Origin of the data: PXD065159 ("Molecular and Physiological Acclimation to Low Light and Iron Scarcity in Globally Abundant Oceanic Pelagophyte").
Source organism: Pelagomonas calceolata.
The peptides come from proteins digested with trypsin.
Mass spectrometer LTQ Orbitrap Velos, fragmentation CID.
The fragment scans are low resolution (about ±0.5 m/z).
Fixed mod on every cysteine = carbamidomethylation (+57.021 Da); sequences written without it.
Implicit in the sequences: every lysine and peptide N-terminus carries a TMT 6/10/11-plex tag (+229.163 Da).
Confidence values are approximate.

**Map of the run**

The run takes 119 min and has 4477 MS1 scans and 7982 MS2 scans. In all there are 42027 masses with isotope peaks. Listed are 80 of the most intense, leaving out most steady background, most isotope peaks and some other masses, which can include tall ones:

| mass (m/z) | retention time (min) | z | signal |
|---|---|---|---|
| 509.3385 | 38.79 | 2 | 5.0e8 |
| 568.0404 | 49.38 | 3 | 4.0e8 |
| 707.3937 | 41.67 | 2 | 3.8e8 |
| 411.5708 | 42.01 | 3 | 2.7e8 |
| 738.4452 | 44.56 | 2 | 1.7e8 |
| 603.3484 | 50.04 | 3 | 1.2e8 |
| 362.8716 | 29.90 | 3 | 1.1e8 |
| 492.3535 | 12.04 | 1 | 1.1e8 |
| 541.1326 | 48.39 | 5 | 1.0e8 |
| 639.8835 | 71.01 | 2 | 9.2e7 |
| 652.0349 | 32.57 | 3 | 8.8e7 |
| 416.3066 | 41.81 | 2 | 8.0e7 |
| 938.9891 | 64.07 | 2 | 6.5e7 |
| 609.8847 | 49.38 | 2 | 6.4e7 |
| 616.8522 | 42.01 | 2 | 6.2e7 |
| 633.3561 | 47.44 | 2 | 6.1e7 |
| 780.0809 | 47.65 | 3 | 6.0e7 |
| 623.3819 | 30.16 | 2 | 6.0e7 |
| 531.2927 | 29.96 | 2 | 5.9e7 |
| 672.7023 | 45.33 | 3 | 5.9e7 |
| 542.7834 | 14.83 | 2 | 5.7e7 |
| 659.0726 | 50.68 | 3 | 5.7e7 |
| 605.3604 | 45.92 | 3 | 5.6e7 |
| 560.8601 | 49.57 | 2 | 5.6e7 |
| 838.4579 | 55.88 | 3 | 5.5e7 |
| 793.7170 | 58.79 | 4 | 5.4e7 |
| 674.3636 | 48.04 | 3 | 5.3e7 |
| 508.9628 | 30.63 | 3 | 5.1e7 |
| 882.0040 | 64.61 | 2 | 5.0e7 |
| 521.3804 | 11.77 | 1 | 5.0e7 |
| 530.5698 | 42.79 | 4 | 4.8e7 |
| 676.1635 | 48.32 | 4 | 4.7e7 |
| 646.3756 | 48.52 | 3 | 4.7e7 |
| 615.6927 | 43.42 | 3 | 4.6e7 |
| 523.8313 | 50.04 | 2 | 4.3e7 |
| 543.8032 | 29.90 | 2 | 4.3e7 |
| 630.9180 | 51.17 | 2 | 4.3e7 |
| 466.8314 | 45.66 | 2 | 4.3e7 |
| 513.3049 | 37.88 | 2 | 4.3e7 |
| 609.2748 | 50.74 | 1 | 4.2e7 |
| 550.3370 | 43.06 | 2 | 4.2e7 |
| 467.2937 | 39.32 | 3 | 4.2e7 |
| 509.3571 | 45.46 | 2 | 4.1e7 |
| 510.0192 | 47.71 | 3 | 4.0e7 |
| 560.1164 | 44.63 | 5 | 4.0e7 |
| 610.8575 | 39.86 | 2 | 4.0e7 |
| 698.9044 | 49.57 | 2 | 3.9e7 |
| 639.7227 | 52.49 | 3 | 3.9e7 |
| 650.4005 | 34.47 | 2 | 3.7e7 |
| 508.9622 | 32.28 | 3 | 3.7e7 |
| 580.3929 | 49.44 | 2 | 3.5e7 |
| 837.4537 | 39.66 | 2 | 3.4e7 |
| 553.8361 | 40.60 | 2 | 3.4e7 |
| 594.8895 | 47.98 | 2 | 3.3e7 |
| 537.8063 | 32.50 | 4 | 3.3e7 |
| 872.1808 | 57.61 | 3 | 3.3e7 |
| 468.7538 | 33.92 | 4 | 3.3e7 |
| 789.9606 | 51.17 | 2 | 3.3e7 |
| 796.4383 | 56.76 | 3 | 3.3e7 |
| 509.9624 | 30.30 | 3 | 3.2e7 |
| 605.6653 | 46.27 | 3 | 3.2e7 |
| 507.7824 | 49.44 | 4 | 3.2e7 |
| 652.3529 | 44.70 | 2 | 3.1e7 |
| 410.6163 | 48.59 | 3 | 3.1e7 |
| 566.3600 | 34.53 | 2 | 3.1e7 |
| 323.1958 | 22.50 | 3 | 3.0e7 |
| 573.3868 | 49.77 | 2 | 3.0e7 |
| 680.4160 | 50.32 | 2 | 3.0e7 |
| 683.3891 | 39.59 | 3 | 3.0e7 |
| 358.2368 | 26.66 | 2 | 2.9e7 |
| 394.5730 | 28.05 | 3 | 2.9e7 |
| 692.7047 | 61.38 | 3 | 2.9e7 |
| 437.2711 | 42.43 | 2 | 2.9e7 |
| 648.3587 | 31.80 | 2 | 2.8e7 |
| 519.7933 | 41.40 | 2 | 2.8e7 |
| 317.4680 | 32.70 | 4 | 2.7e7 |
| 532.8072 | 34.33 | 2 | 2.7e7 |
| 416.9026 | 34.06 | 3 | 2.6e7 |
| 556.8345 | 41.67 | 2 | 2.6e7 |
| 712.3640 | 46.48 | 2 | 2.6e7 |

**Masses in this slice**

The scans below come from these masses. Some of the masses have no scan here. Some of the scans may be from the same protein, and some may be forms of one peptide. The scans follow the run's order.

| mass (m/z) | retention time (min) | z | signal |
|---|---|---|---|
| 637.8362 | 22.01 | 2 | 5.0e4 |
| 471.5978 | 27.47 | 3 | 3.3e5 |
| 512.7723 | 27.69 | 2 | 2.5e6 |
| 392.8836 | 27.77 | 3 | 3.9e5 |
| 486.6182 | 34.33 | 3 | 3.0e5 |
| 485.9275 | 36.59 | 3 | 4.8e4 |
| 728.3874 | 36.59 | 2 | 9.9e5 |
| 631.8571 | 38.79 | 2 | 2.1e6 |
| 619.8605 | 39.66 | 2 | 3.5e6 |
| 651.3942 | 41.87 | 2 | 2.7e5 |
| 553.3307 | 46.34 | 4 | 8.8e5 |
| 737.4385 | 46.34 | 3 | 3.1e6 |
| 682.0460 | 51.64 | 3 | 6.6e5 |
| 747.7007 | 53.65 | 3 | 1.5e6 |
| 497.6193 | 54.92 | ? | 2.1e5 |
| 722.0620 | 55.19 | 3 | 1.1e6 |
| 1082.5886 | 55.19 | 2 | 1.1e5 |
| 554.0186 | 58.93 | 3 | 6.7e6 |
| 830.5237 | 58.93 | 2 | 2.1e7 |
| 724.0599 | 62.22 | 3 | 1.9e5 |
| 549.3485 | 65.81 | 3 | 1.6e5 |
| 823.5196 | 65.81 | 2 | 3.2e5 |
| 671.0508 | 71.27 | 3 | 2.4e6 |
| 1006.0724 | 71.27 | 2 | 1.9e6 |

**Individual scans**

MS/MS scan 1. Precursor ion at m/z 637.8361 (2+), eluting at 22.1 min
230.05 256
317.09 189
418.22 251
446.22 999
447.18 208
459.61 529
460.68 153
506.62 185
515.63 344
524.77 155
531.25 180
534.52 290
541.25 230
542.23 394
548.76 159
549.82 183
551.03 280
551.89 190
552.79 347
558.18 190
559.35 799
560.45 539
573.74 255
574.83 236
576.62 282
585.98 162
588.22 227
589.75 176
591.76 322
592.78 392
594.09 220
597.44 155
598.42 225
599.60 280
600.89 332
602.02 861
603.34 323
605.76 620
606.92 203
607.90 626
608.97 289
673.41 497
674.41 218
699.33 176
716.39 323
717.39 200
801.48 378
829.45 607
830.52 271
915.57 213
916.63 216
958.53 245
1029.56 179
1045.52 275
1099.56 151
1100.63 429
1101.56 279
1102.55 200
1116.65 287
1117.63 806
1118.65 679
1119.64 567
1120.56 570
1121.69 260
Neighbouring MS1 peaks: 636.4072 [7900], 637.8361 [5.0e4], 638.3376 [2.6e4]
Leading candidate: SELNQNNAR
Match confidence: near certain
Other possibilities: none found
Interpreted peaks: b1 (317.09); a2 (418.22); b2 (446.22); b2+i (447.18); b3-H2O (541.25); b3 (559.35); b4 (673.41); b4+i (674.41); y6-NH3 (699.33); y6 (716.39); b5 (801.48); y7 (829.45); y7+i (830.52); b6 (915.57); y8 (958.53); b7 (1029.56); b8 (1100.63); b8+i (1101.56)

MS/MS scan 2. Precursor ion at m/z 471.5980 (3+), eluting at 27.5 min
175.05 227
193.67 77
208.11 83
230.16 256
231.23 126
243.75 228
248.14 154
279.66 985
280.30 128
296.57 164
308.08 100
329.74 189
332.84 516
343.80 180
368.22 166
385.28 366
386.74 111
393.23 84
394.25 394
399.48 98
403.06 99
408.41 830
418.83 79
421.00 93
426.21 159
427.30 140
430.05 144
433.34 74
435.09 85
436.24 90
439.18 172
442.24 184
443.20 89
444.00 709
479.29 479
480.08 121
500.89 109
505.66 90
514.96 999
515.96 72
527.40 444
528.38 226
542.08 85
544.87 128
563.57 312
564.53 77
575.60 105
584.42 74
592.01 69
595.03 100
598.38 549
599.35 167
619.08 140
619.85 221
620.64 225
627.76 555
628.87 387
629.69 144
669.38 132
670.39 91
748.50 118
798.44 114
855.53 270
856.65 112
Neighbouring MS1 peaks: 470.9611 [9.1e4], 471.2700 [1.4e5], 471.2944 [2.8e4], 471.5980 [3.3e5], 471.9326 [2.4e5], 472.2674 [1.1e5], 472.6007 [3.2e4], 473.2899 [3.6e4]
Leading candidate: RGDGAEAAAPLR
Match confidence: near certain
Other possibilities: none found
Interpreted peaks: y1 (175.05); b3(2+) (279.66); b5(2+) (343.80); y3-NH3 (368.22); y3 (385.28); b6(2+) (408.41); b7(2+) (444.00); b8(2+) (479.29); b9(2+) (514.96); y5 (527.40); b10(2+) (563.57); y6 (598.38); y6+i (599.35); b11(2+) (619.85); b5-NH3 (669.38); y8 (798.44); y9 (855.53); y9+i (856.65)

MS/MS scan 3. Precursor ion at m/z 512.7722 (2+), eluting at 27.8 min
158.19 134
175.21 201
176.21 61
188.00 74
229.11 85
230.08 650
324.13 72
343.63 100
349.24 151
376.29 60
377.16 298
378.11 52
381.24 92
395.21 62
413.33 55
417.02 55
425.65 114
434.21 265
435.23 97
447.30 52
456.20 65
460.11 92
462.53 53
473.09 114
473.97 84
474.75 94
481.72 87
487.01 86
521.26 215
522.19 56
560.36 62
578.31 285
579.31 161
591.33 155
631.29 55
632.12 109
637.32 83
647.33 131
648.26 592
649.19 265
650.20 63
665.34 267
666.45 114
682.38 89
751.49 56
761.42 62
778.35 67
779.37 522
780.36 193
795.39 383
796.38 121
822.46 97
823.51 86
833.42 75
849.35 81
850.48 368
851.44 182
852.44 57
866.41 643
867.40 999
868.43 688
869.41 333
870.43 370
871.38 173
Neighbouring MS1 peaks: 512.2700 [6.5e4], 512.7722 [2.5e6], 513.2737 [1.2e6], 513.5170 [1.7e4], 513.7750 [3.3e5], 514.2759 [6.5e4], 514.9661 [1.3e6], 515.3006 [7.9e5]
Leading candidate: FGSGSNAR
Match confidence: near certain
Other possibilities: none found
Interpreted peaks: y1 (175.21); y2-NH3 (229.11); a1 (349.24); b1 (377.16); b1+i (378.11); b2 (434.21); b2+i (435.23); y4 (447.30); b3 (521.26); b3+i (522.19); b4-H2O (560.36); b4 (578.31); y6 (591.33); y7-NH3 (631.29); a5 (637.32); b5-H2O (647.33); y7 (648.26); y7+i (649.19); b5 (665.34); b5+i (666.45); b6-H2O (761.42); b6 (779.37); b6+i (780.36); a7 (822.46); b7-NH3 (833.42); b7 (850.48); b7+i (851.44)

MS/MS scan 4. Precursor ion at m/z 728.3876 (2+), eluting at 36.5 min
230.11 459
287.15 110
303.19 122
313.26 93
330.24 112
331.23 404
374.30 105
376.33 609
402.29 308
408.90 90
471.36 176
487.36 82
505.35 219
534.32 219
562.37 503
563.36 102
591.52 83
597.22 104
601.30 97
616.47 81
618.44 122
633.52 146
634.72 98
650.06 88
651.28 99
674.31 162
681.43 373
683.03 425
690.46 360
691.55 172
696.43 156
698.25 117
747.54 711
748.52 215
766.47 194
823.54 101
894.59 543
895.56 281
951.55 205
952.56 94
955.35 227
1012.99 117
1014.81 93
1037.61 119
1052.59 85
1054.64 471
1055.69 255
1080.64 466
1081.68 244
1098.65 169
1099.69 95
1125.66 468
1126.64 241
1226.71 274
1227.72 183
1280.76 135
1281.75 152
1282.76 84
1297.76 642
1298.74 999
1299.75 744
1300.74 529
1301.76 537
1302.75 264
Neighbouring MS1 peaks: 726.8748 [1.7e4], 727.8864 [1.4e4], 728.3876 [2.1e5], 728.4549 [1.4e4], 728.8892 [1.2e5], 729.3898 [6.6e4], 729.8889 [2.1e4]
Leading candidate: TACFGGQEK
Match confidence: near certain
Other possibilities: none found
Interpreted peaks: b1 (331.23); a2 (374.30); y1 (376.33); b2 (402.29); y2-H2O (487.36); y2 (505.35); a3 (534.32); b3 (562.37); b3+i (563.36); y3-NH3 (616.47); y3 (633.52); y4 (690.46); y4+i (691.55); y5 (747.54); y5+i (748.52); b5 (766.47); b6 (823.54); y6 (894.59); y6+i (895.56); b7 (951.55); b7+i (952.56); y7-NH3 (1037.61); a8 (1052.59); y7 (1054.64); y7+i (1055.69); b8 (1080.64); b8+i (1081.68); y8 (1125.66); y8+i (1126.64)

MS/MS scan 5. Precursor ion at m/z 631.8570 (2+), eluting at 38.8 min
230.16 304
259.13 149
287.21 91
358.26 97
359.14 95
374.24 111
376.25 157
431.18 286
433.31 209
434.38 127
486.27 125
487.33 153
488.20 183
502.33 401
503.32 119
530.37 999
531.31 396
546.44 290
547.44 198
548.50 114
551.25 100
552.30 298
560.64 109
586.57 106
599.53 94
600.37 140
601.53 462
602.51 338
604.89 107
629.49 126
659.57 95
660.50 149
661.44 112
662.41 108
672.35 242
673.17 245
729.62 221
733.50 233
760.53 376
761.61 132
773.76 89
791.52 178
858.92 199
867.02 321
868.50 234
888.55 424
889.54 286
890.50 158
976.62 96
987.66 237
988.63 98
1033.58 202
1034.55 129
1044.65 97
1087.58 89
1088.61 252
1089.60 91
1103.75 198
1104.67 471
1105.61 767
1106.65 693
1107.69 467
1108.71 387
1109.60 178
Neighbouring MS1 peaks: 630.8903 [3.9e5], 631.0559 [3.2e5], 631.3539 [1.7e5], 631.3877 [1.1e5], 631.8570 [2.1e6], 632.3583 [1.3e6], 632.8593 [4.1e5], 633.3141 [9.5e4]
Leading candidate: GSGVVMQVTR
Match confidence: near certain
Other possibilities: none found
Interpreted peaks: b1 (287.21); y3-NH3 or y6-H2O(2+) (358.26); b2 (374.24); b3 (431.18); a4 (502.33); y4 (503.32); b4 (530.37); b4+i (531.31); b5 (629.49); y6 (733.50); b6 (760.53); b6+i (761.61); b7 (888.55); y8 (889.54); y8+i (890.50); y9 (976.62); b8 (987.66); b8+i (988.63); b9 (1088.61); b9+i (1089.60)

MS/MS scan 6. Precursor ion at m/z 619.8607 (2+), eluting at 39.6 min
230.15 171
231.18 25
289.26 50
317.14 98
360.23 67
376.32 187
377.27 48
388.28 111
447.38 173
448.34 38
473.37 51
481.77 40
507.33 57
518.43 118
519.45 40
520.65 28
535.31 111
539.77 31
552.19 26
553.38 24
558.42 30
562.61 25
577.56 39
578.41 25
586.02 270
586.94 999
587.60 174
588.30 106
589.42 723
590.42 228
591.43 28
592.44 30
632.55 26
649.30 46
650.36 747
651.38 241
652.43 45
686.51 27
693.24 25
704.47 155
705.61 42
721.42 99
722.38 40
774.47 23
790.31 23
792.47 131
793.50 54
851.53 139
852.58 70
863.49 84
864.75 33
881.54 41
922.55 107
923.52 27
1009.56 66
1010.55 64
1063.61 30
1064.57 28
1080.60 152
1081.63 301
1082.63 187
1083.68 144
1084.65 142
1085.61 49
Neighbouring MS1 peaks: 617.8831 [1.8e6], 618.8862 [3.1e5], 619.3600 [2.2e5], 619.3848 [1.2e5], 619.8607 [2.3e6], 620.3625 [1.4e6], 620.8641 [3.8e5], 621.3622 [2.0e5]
Leading candidate: SAFDAAAK
Match confidence: near certain
Other possibilities: none found
Interpreted peaks: a1 (289.26); b1 (317.14); a2 (360.23); y1 (376.32); y1+i (377.27); b2 (388.28); y2 (447.38); y2+i (448.34); a3 (507.33); y3 (518.43); y3+i (519.45); b3 (535.31); y4 (589.42); y4+i (590.42); b4 (650.36); b4+i (651.38); y5-H2O (686.51); y5 (704.47); y5+i (705.61); b5 (721.42); b5+i (722.38); b6-H2O (774.47); b6 (792.47); b6+i (793.50); y6 (851.53); y6+i (852.58); b7 (863.49); y7 (922.55); y7+i (923.52)

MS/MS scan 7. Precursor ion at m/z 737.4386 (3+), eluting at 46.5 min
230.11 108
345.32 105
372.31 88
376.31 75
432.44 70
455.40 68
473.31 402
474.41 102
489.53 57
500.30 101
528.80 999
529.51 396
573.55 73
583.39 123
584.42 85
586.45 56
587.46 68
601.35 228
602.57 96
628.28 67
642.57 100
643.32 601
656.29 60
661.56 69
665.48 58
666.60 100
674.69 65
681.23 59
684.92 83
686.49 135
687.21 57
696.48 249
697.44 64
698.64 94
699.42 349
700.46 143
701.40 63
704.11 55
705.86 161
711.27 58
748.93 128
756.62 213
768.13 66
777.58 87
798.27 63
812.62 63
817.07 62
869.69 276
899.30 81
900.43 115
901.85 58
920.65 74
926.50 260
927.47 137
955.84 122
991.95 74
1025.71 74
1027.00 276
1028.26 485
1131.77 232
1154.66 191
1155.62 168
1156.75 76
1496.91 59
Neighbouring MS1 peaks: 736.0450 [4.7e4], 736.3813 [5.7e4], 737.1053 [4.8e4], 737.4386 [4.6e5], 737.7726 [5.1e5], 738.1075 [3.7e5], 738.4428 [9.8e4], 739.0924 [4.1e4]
Leading candidate: AAGATIPDLDKPEPK
Match confidence: near certain
Other possibilities: none found
Interpreted peaks: b2 (372.31); y1 (376.31); y2 (473.31); y2+i (474.41); b4 (500.30); y5(2+) (528.80); b5-H2O (583.39); y6(2+) (586.45); b5 (601.35); y7(2+) (643.32); a6 (686.49); b6-H2O (696.48); b6-H2O+i (697.44); y4 (699.42); y9(2+) (748.93); b11(2+) (756.62); b13(2+) (869.69); b8 (926.50); b8+i (927.47); y14(2+) (955.84); b10 (1154.66); b10+i (1155.62); y9 (1496.91)

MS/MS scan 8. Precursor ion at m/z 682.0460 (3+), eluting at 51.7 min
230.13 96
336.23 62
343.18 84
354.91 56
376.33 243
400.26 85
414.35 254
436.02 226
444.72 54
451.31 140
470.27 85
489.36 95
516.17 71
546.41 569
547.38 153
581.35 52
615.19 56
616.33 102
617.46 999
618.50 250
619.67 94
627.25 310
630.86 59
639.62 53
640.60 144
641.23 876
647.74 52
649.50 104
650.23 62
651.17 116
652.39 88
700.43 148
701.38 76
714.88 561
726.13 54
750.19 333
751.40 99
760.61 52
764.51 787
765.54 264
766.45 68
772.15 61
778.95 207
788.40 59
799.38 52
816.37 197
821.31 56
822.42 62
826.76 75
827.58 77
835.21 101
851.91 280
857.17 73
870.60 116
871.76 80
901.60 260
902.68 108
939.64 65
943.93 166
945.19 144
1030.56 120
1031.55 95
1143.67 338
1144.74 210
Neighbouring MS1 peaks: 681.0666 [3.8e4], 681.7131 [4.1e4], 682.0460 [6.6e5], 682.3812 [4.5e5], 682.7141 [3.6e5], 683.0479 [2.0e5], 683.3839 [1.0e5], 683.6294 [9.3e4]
Leading candidate: IAPCQACIHFAGLK
Match confidence: near certain
Other possibilities: none found
Interpreted peaks: b1 (343.18); y1 (376.33); b5(2+) (400.26); b2 (414.35); y6(2+) (451.31); y2 (489.36); y3 (546.41); y3+i (547.38); y4 (617.46); y4+i (618.50); b9(2+) (641.23); b11(2+) (750.19); y5 (764.51); y5+i (765.54); b5 (799.38); y12(2+) (816.37); b13(2+) (835.21); y13(2+) (851.91); b6 (870.60); b6+i (871.76); y6 (901.60); y6+i (902.68); b7 (1030.56); b7+i (1031.55); b8 (1143.67); b8+i (1144.74)

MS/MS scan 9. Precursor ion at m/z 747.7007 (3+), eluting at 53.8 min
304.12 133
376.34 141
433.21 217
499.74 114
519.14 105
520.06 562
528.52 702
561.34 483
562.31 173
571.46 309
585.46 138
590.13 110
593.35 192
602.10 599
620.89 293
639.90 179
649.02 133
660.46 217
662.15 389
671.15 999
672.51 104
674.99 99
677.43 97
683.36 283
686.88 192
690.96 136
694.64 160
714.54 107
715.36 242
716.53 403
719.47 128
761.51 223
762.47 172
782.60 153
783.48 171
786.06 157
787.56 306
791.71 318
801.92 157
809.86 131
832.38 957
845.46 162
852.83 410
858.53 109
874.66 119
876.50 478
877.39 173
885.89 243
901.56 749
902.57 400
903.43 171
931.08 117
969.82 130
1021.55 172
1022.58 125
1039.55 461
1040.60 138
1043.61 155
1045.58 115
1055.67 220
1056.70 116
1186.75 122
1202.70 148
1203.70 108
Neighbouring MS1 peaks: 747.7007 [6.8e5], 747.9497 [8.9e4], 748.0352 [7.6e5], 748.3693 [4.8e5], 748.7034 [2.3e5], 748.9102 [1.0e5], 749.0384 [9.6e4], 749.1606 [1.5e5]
Leading candidate: ELVTDNPGFYDTVQEER
Match confidence: near certain
Other possibilities: none found
Interpreted peaks: y2 (304.12); y3 (433.21); b8(2+) (528.52); y4 (561.34); y4+i (562.31); b3 (571.46); b9(2+) (602.10); y5 (660.46); y11(2+) (671.15); b4 (672.51); b10(2+) (683.36); y6 (761.51); b12-H2O(2+) (782.60); b5 (787.56); b12(2+) (791.71); y7 (876.50); y7+i (877.39); b6 (901.56); b6+i (902.57); b15(2+) (969.82); y8-H2O (1021.55); y8-H2O+i (1022.58); y8 (1039.55); y8+i (1040.60); b8 (1055.67); b8+i (1056.70); y9 (1186.75); b9 (1202.70); b9+i (1203.70)

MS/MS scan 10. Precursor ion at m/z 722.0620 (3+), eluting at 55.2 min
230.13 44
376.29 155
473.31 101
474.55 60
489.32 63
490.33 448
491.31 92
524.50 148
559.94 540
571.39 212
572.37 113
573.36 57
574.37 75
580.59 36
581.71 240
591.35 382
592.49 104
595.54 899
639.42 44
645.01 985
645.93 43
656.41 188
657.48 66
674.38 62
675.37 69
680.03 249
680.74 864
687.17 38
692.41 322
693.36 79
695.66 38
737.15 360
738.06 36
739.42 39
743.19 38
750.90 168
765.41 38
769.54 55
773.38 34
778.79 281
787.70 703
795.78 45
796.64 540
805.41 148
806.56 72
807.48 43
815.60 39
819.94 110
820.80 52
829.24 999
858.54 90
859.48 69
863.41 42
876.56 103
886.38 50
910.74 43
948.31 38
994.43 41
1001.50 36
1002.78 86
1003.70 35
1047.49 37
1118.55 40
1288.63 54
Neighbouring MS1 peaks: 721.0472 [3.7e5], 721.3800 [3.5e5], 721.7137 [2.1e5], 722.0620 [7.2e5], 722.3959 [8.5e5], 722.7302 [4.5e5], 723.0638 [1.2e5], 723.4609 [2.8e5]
Leading candidate: TQNEDMVAAVALTTNK
Match confidence: near certain
Other possibilities: none found
Interpreted peaks: y1 (376.29); y2-NH3 (473.31); y2 (490.33); y2+i (491.31); y3-NH3 (574.37); y3 (591.35); y3+i (592.49); b9(2+) (595.54); b10(2+) (645.01); y4-NH3 (675.37); b11(2+) (680.74); y4 (692.41); y4+i (693.36); b12(2+) (737.15); b13(2+) (787.70); y13(2+) (796.64); y5 (805.41); y5+i (806.56); b14-H2O(2+) (829.24); y6-H2O (858.54); y6 (876.56); b6 (948.31); b7 (1047.49); b8 (1118.55); b10 (1288.63)

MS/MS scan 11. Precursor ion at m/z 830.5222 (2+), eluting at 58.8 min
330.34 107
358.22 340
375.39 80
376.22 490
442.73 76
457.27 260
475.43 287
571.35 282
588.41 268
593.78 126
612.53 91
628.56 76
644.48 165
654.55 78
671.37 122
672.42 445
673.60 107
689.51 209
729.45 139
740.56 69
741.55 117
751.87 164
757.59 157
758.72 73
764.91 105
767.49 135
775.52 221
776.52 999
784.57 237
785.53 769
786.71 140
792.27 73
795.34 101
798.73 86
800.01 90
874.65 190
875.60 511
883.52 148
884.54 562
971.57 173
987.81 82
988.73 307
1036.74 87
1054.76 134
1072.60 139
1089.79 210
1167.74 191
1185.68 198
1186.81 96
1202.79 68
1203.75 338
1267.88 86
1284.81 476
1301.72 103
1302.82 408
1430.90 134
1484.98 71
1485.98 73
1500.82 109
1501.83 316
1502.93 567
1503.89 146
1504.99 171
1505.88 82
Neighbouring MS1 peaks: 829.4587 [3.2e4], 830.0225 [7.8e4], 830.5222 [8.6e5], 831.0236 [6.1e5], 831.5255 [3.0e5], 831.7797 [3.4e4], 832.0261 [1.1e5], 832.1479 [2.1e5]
Leading candidate: QVNTLVSTLVK
Match confidence: near certain
Other possibilities: none found
Interpreted peaks: a1 (330.34); b1 (358.22); y1 (376.22); b2 (457.27); y2 (475.43); b3 (571.35); y3 (588.41); a4 (644.48); b4-H2O (654.55); b4 (672.42); b4+i (673.60); y4 (689.51); b5-H2O (767.49); y5 (776.52); b5 (785.53); b5+i (786.71); y6 (875.60); b6 (884.54); b7 (971.57); y7 (988.73); b8 (1072.60); y8 (1089.79); b9-H2O (1167.74); b9 (1185.68); b9+i (1186.81); y9 (1203.75); b10 (1284.81); y10 (1302.82)

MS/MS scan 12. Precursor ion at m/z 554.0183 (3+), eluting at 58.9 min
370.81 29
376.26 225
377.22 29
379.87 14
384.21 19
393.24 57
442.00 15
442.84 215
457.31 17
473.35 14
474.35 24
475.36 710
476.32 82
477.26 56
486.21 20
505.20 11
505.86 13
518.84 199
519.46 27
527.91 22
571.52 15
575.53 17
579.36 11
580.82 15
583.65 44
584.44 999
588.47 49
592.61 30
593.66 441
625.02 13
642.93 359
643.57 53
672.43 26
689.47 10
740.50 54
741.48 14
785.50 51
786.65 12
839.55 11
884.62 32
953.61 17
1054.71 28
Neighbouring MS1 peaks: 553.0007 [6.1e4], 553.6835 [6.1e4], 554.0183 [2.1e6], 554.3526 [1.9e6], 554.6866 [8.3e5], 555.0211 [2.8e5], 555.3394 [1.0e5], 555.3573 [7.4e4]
Same neutral mass as scan 11, in a different charge state and at about the same time. The peaks in common include that scan's b4, b5, b6, y1, y2 and y3.
Leading candidate: QVNTLVSTLVK
Match confidence: near certain
Other possibilities: none found
Interpreted peaks: y1 (376.26); y1+i (377.22); b5(2+) (393.24); b6(2+) (442.84); y2 (475.36); y2+i (476.32); b8-H2O(2+) (527.91); b9-H2O(2+) (584.44); y3 (588.47); b9(2+) (593.66); b10(2+) (642.93); b4 (672.43); b5 (785.50); b5+i (786.65); b6 (884.62); b8-H2O (1054.71)

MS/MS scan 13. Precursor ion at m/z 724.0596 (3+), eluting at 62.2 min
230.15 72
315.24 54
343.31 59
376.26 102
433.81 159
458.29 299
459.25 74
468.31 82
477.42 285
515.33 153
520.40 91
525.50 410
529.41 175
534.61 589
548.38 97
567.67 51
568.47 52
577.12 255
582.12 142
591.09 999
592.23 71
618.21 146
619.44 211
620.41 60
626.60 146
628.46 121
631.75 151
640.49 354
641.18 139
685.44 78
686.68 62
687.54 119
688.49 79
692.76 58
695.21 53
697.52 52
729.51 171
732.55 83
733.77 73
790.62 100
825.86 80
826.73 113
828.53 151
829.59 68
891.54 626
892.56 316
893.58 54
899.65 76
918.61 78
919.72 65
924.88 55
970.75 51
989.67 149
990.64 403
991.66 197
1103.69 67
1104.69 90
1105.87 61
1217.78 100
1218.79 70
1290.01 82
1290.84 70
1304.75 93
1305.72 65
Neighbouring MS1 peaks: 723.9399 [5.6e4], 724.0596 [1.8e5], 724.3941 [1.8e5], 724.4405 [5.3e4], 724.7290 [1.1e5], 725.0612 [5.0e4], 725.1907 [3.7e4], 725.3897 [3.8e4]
Leading candidate: GVELTHSNLVWNALTMR
Match confidence: near certain
Other possibilities: none found
Interpreted peaks: b6(2+) (433.81); b7(2+) (477.42); b3 (515.33); y4 (520.40); b8-H2O(2+) (525.50); b8(2+) (534.61); b9-H2O(2+) (582.12); b9(2+) (591.09); b4 (628.46); b10(2+) (640.49); b5 (729.51); b12(2+) (790.62); y14(2+) (828.53); y7 (891.54); y7+i (892.56); b16-H2O(2+) (989.67); y8 (990.64); y8+i (991.66); y9 (1103.69); y10 (1217.78); y10+i (1218.79); y11 (1304.75); y11+i (1305.72)

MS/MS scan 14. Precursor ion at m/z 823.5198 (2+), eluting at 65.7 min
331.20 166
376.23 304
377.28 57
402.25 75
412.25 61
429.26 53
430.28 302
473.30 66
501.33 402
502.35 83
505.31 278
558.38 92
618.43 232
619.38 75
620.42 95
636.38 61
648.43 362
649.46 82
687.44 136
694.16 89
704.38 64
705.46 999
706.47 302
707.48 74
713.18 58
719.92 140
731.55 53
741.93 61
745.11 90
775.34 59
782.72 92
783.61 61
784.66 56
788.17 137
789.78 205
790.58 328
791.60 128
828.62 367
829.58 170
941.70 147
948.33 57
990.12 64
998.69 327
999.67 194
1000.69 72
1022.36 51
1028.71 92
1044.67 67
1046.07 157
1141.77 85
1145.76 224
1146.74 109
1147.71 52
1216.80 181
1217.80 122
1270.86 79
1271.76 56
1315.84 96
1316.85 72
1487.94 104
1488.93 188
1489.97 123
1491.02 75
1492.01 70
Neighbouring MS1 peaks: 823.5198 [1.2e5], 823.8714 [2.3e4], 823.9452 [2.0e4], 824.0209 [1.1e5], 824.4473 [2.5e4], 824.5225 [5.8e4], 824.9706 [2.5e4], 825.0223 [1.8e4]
Leading candidate: TVAFGLPIIEK
Match confidence: near certain
Other possibilities: none found
Interpreted peaks: b1 (331.20); y1 (376.23); y1+i (377.28); a2 (402.25); b2-H2O (412.25); b2 (430.28); a3 (473.30); b3 (501.33); b3+i (502.35); y2 (505.31); y3 (618.43); y3+i (619.38); a4 (620.42); b4 (648.43); b4+i (649.46); b5-H2O (687.44); b5 (705.46); b5+i (706.47); y4 (731.55); a6 (790.58); y5 (828.62); y5+i (829.58); y6 (941.70); y7 (998.69); y7+i (999.67); b8 (1028.71); b9 (1141.77); y8 (1145.76); y8+i (1146.74); y9 (1216.80); y9+i (1217.80); b10 (1270.86); b10+i (1271.76); y10 (1315.84); y10+i (1316.85)

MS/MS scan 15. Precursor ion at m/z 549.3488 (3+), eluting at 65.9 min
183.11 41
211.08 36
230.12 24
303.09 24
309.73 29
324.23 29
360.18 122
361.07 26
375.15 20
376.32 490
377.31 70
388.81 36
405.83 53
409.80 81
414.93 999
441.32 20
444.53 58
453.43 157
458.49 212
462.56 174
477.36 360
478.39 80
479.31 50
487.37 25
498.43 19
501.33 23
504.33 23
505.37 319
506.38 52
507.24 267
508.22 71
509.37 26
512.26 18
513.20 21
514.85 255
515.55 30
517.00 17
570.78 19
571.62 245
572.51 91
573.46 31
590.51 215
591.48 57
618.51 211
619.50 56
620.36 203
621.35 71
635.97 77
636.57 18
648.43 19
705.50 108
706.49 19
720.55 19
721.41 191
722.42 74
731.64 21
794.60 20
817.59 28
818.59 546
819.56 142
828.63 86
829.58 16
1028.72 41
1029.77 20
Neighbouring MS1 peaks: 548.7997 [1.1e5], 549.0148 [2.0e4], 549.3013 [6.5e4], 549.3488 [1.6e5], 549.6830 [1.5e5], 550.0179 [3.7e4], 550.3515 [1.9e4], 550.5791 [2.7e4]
The same neutral mass as scan 14, at another charge and at about the same time. The peaks in common include that scan's b4, b5, b8, y1, y2, y3, y4 and y5.
Leading candidate: TVAFGLPIIEK
Match confidence: near certain
Other possibilities: none found
Interpreted peaks: y3(2+) (309.73); y1 (376.32); y1+i (377.31); y5-H2O(2+) (405.83); b6(2+) (409.80); y5(2+) (414.93); b7(2+) (458.49); y6-H2O(2+) (462.56); y2-H2O (487.37); b3 (501.33); y2 (505.37); y2+i (506.38); b8(2+) (514.85); b9(2+) (571.62); y3 (618.51); y3+i (619.50); b10(2+) (635.97); b4 (648.43); b5 (705.50); b5+i (706.49); y4 (731.64); b6 (818.59); b6+i (819.56); y5 (828.63); y5+i (829.58); b8 (1028.72); b8+i (1029.77)

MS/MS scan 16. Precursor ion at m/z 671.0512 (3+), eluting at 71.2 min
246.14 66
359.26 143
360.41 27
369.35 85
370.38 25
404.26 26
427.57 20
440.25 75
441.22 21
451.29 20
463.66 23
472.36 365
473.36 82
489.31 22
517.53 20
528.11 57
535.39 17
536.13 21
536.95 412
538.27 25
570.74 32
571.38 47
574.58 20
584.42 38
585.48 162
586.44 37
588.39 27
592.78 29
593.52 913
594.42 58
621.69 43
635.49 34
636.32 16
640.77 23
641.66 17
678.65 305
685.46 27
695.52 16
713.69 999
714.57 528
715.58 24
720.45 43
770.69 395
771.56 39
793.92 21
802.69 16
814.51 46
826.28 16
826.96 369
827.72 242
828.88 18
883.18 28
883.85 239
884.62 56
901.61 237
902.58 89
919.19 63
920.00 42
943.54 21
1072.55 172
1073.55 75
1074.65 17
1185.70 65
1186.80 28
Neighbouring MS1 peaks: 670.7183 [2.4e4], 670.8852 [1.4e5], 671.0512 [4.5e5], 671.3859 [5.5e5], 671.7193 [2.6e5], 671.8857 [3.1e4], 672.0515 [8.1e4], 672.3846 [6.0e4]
Leading candidate: NNLNEEELLGALIIAR
Match confidence: near certain
Other possibilities: none found
Interpreted peaks: y2 (246.14); y3 (359.26); y3+i (360.41); b2-H2O (440.25); y4 (472.36); y4+i (473.36); b7(2+) (536.95); b3 (571.38); b8-H2O(2+) (584.42); y5 (585.48); y5+i (586.44); b8(2+) (593.52); b10(2+) (678.65); b4 (685.46); y7 or b11(2+) (713.69); b12(2+) (770.69); b5 (814.51); b13(2+) (826.96); b14(2+) (883.85); b15(2+) (919.19); b6 (943.54); b7 (1072.55); b7+i (1073.55); b8 (1185.70); b8+i (1186.80)

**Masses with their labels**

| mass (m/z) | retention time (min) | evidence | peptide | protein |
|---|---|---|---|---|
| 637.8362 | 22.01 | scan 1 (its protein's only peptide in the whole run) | SELNQNNAR | FHA domain-containing protein (A0A7S3ZU62) (rests on one peptide) |
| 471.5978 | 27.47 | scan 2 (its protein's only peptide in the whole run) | RGDGAEAAAPLR | histone acetyltransferase (A0A8J2T1L7) (rests on one peptide) |
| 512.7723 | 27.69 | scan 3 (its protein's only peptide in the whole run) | FGSGSNAR | Aminotransferase class I/classII domain-containing protein (A0A8J2X264) (rests on one peptide) |
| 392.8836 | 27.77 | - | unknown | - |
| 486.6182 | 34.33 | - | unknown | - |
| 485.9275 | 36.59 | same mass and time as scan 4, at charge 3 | TACFGGQEK | Uncharacterized protein (A0A7S3ZW96) |
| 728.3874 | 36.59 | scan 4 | TACFGGQEK | Uncharacterized protein (A0A7S3ZW96) |
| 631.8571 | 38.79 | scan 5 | GSGVVMQVTR | Uncharacterized protein (A0A7S3ZW96) |
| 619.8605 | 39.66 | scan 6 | SAFDAAAK | Ricin B lectin domain-containing protein (A0A7S4E240) |
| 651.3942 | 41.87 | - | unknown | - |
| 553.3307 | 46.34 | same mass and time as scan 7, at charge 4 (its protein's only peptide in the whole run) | AAGATIPDLDKPEPK | SAP domain-containing protein (A0A8J2S5B4) (rests on one peptide) |
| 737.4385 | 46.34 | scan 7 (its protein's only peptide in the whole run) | AAGATIPDLDKPEPK | SAP domain-containing protein (A0A8J2S5B4) (rests on one peptide) |
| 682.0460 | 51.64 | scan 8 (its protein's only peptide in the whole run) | IAPCQACIHFAGLK | UDP-glucose 4-epimerase (A0A7S3ZZ41) (rests on one peptide) |
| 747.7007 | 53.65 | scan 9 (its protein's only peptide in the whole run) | ELVTDNPGFYDTVQEER | Uncharacterized protein (A0A8J2WM21) (rests on one peptide) |
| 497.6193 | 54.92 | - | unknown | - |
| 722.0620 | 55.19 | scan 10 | TQNEDMVAAVALTTNK | Ricin B lectin domain-containing protein (A0A7S4E240) |
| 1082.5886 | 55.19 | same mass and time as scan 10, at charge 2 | TQNEDMVAAVALTTNK | Ricin B lectin domain-containing protein (A0A7S4E240) |
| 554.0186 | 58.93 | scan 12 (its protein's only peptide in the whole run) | QVNTLVSTLVK | Uncharacterized protein (A0A7S4A083) (rests on one peptide) |
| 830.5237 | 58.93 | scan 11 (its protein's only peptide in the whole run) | QVNTLVSTLVK | Uncharacterized protein (A0A7S4A083) (rests on one peptide) |
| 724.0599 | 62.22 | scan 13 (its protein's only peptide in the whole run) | GVELTHSNLVWNALTMR | AMP-dependent synthetase/ligase domain-containing protein (A0A7S4E9K7) (rests on one peptide) |
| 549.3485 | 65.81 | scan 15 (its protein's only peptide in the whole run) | TVAFGLPIIEK | RNA helicase (A0A7S3ZWQ0) (rests on one peptide) |
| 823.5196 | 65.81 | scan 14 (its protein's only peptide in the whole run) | TVAFGLPIIEK | RNA helicase (A0A7S3ZWQ0) (rests on one peptide) |
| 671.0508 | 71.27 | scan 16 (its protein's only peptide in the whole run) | NNLNEEELLGALIIAR | 60 kDa chaperonin (A0A7S4E343) (rests on one peptide) |
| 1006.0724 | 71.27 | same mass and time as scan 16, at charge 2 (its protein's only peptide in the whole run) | NNLNEEELLGALIIAR | 60 kDa chaperonin (A0A7S4E343) (rests on one peptide) |

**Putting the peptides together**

- Scans 4 and 5: 2 peptides of Uncharacterized protein (PCAL00307_LOCUS11540, A0A7S3ZW96). These scans cover residues 173-181 and 212-221 of its 402 residues.
- Scans 6 and 10: 2 peptides of Ricin B lectin domain-containing protein (PCAL00307_LOCUS1103, A0A7S4E240). These scans cover residues 134-149 and 311-318 of its 458 residues.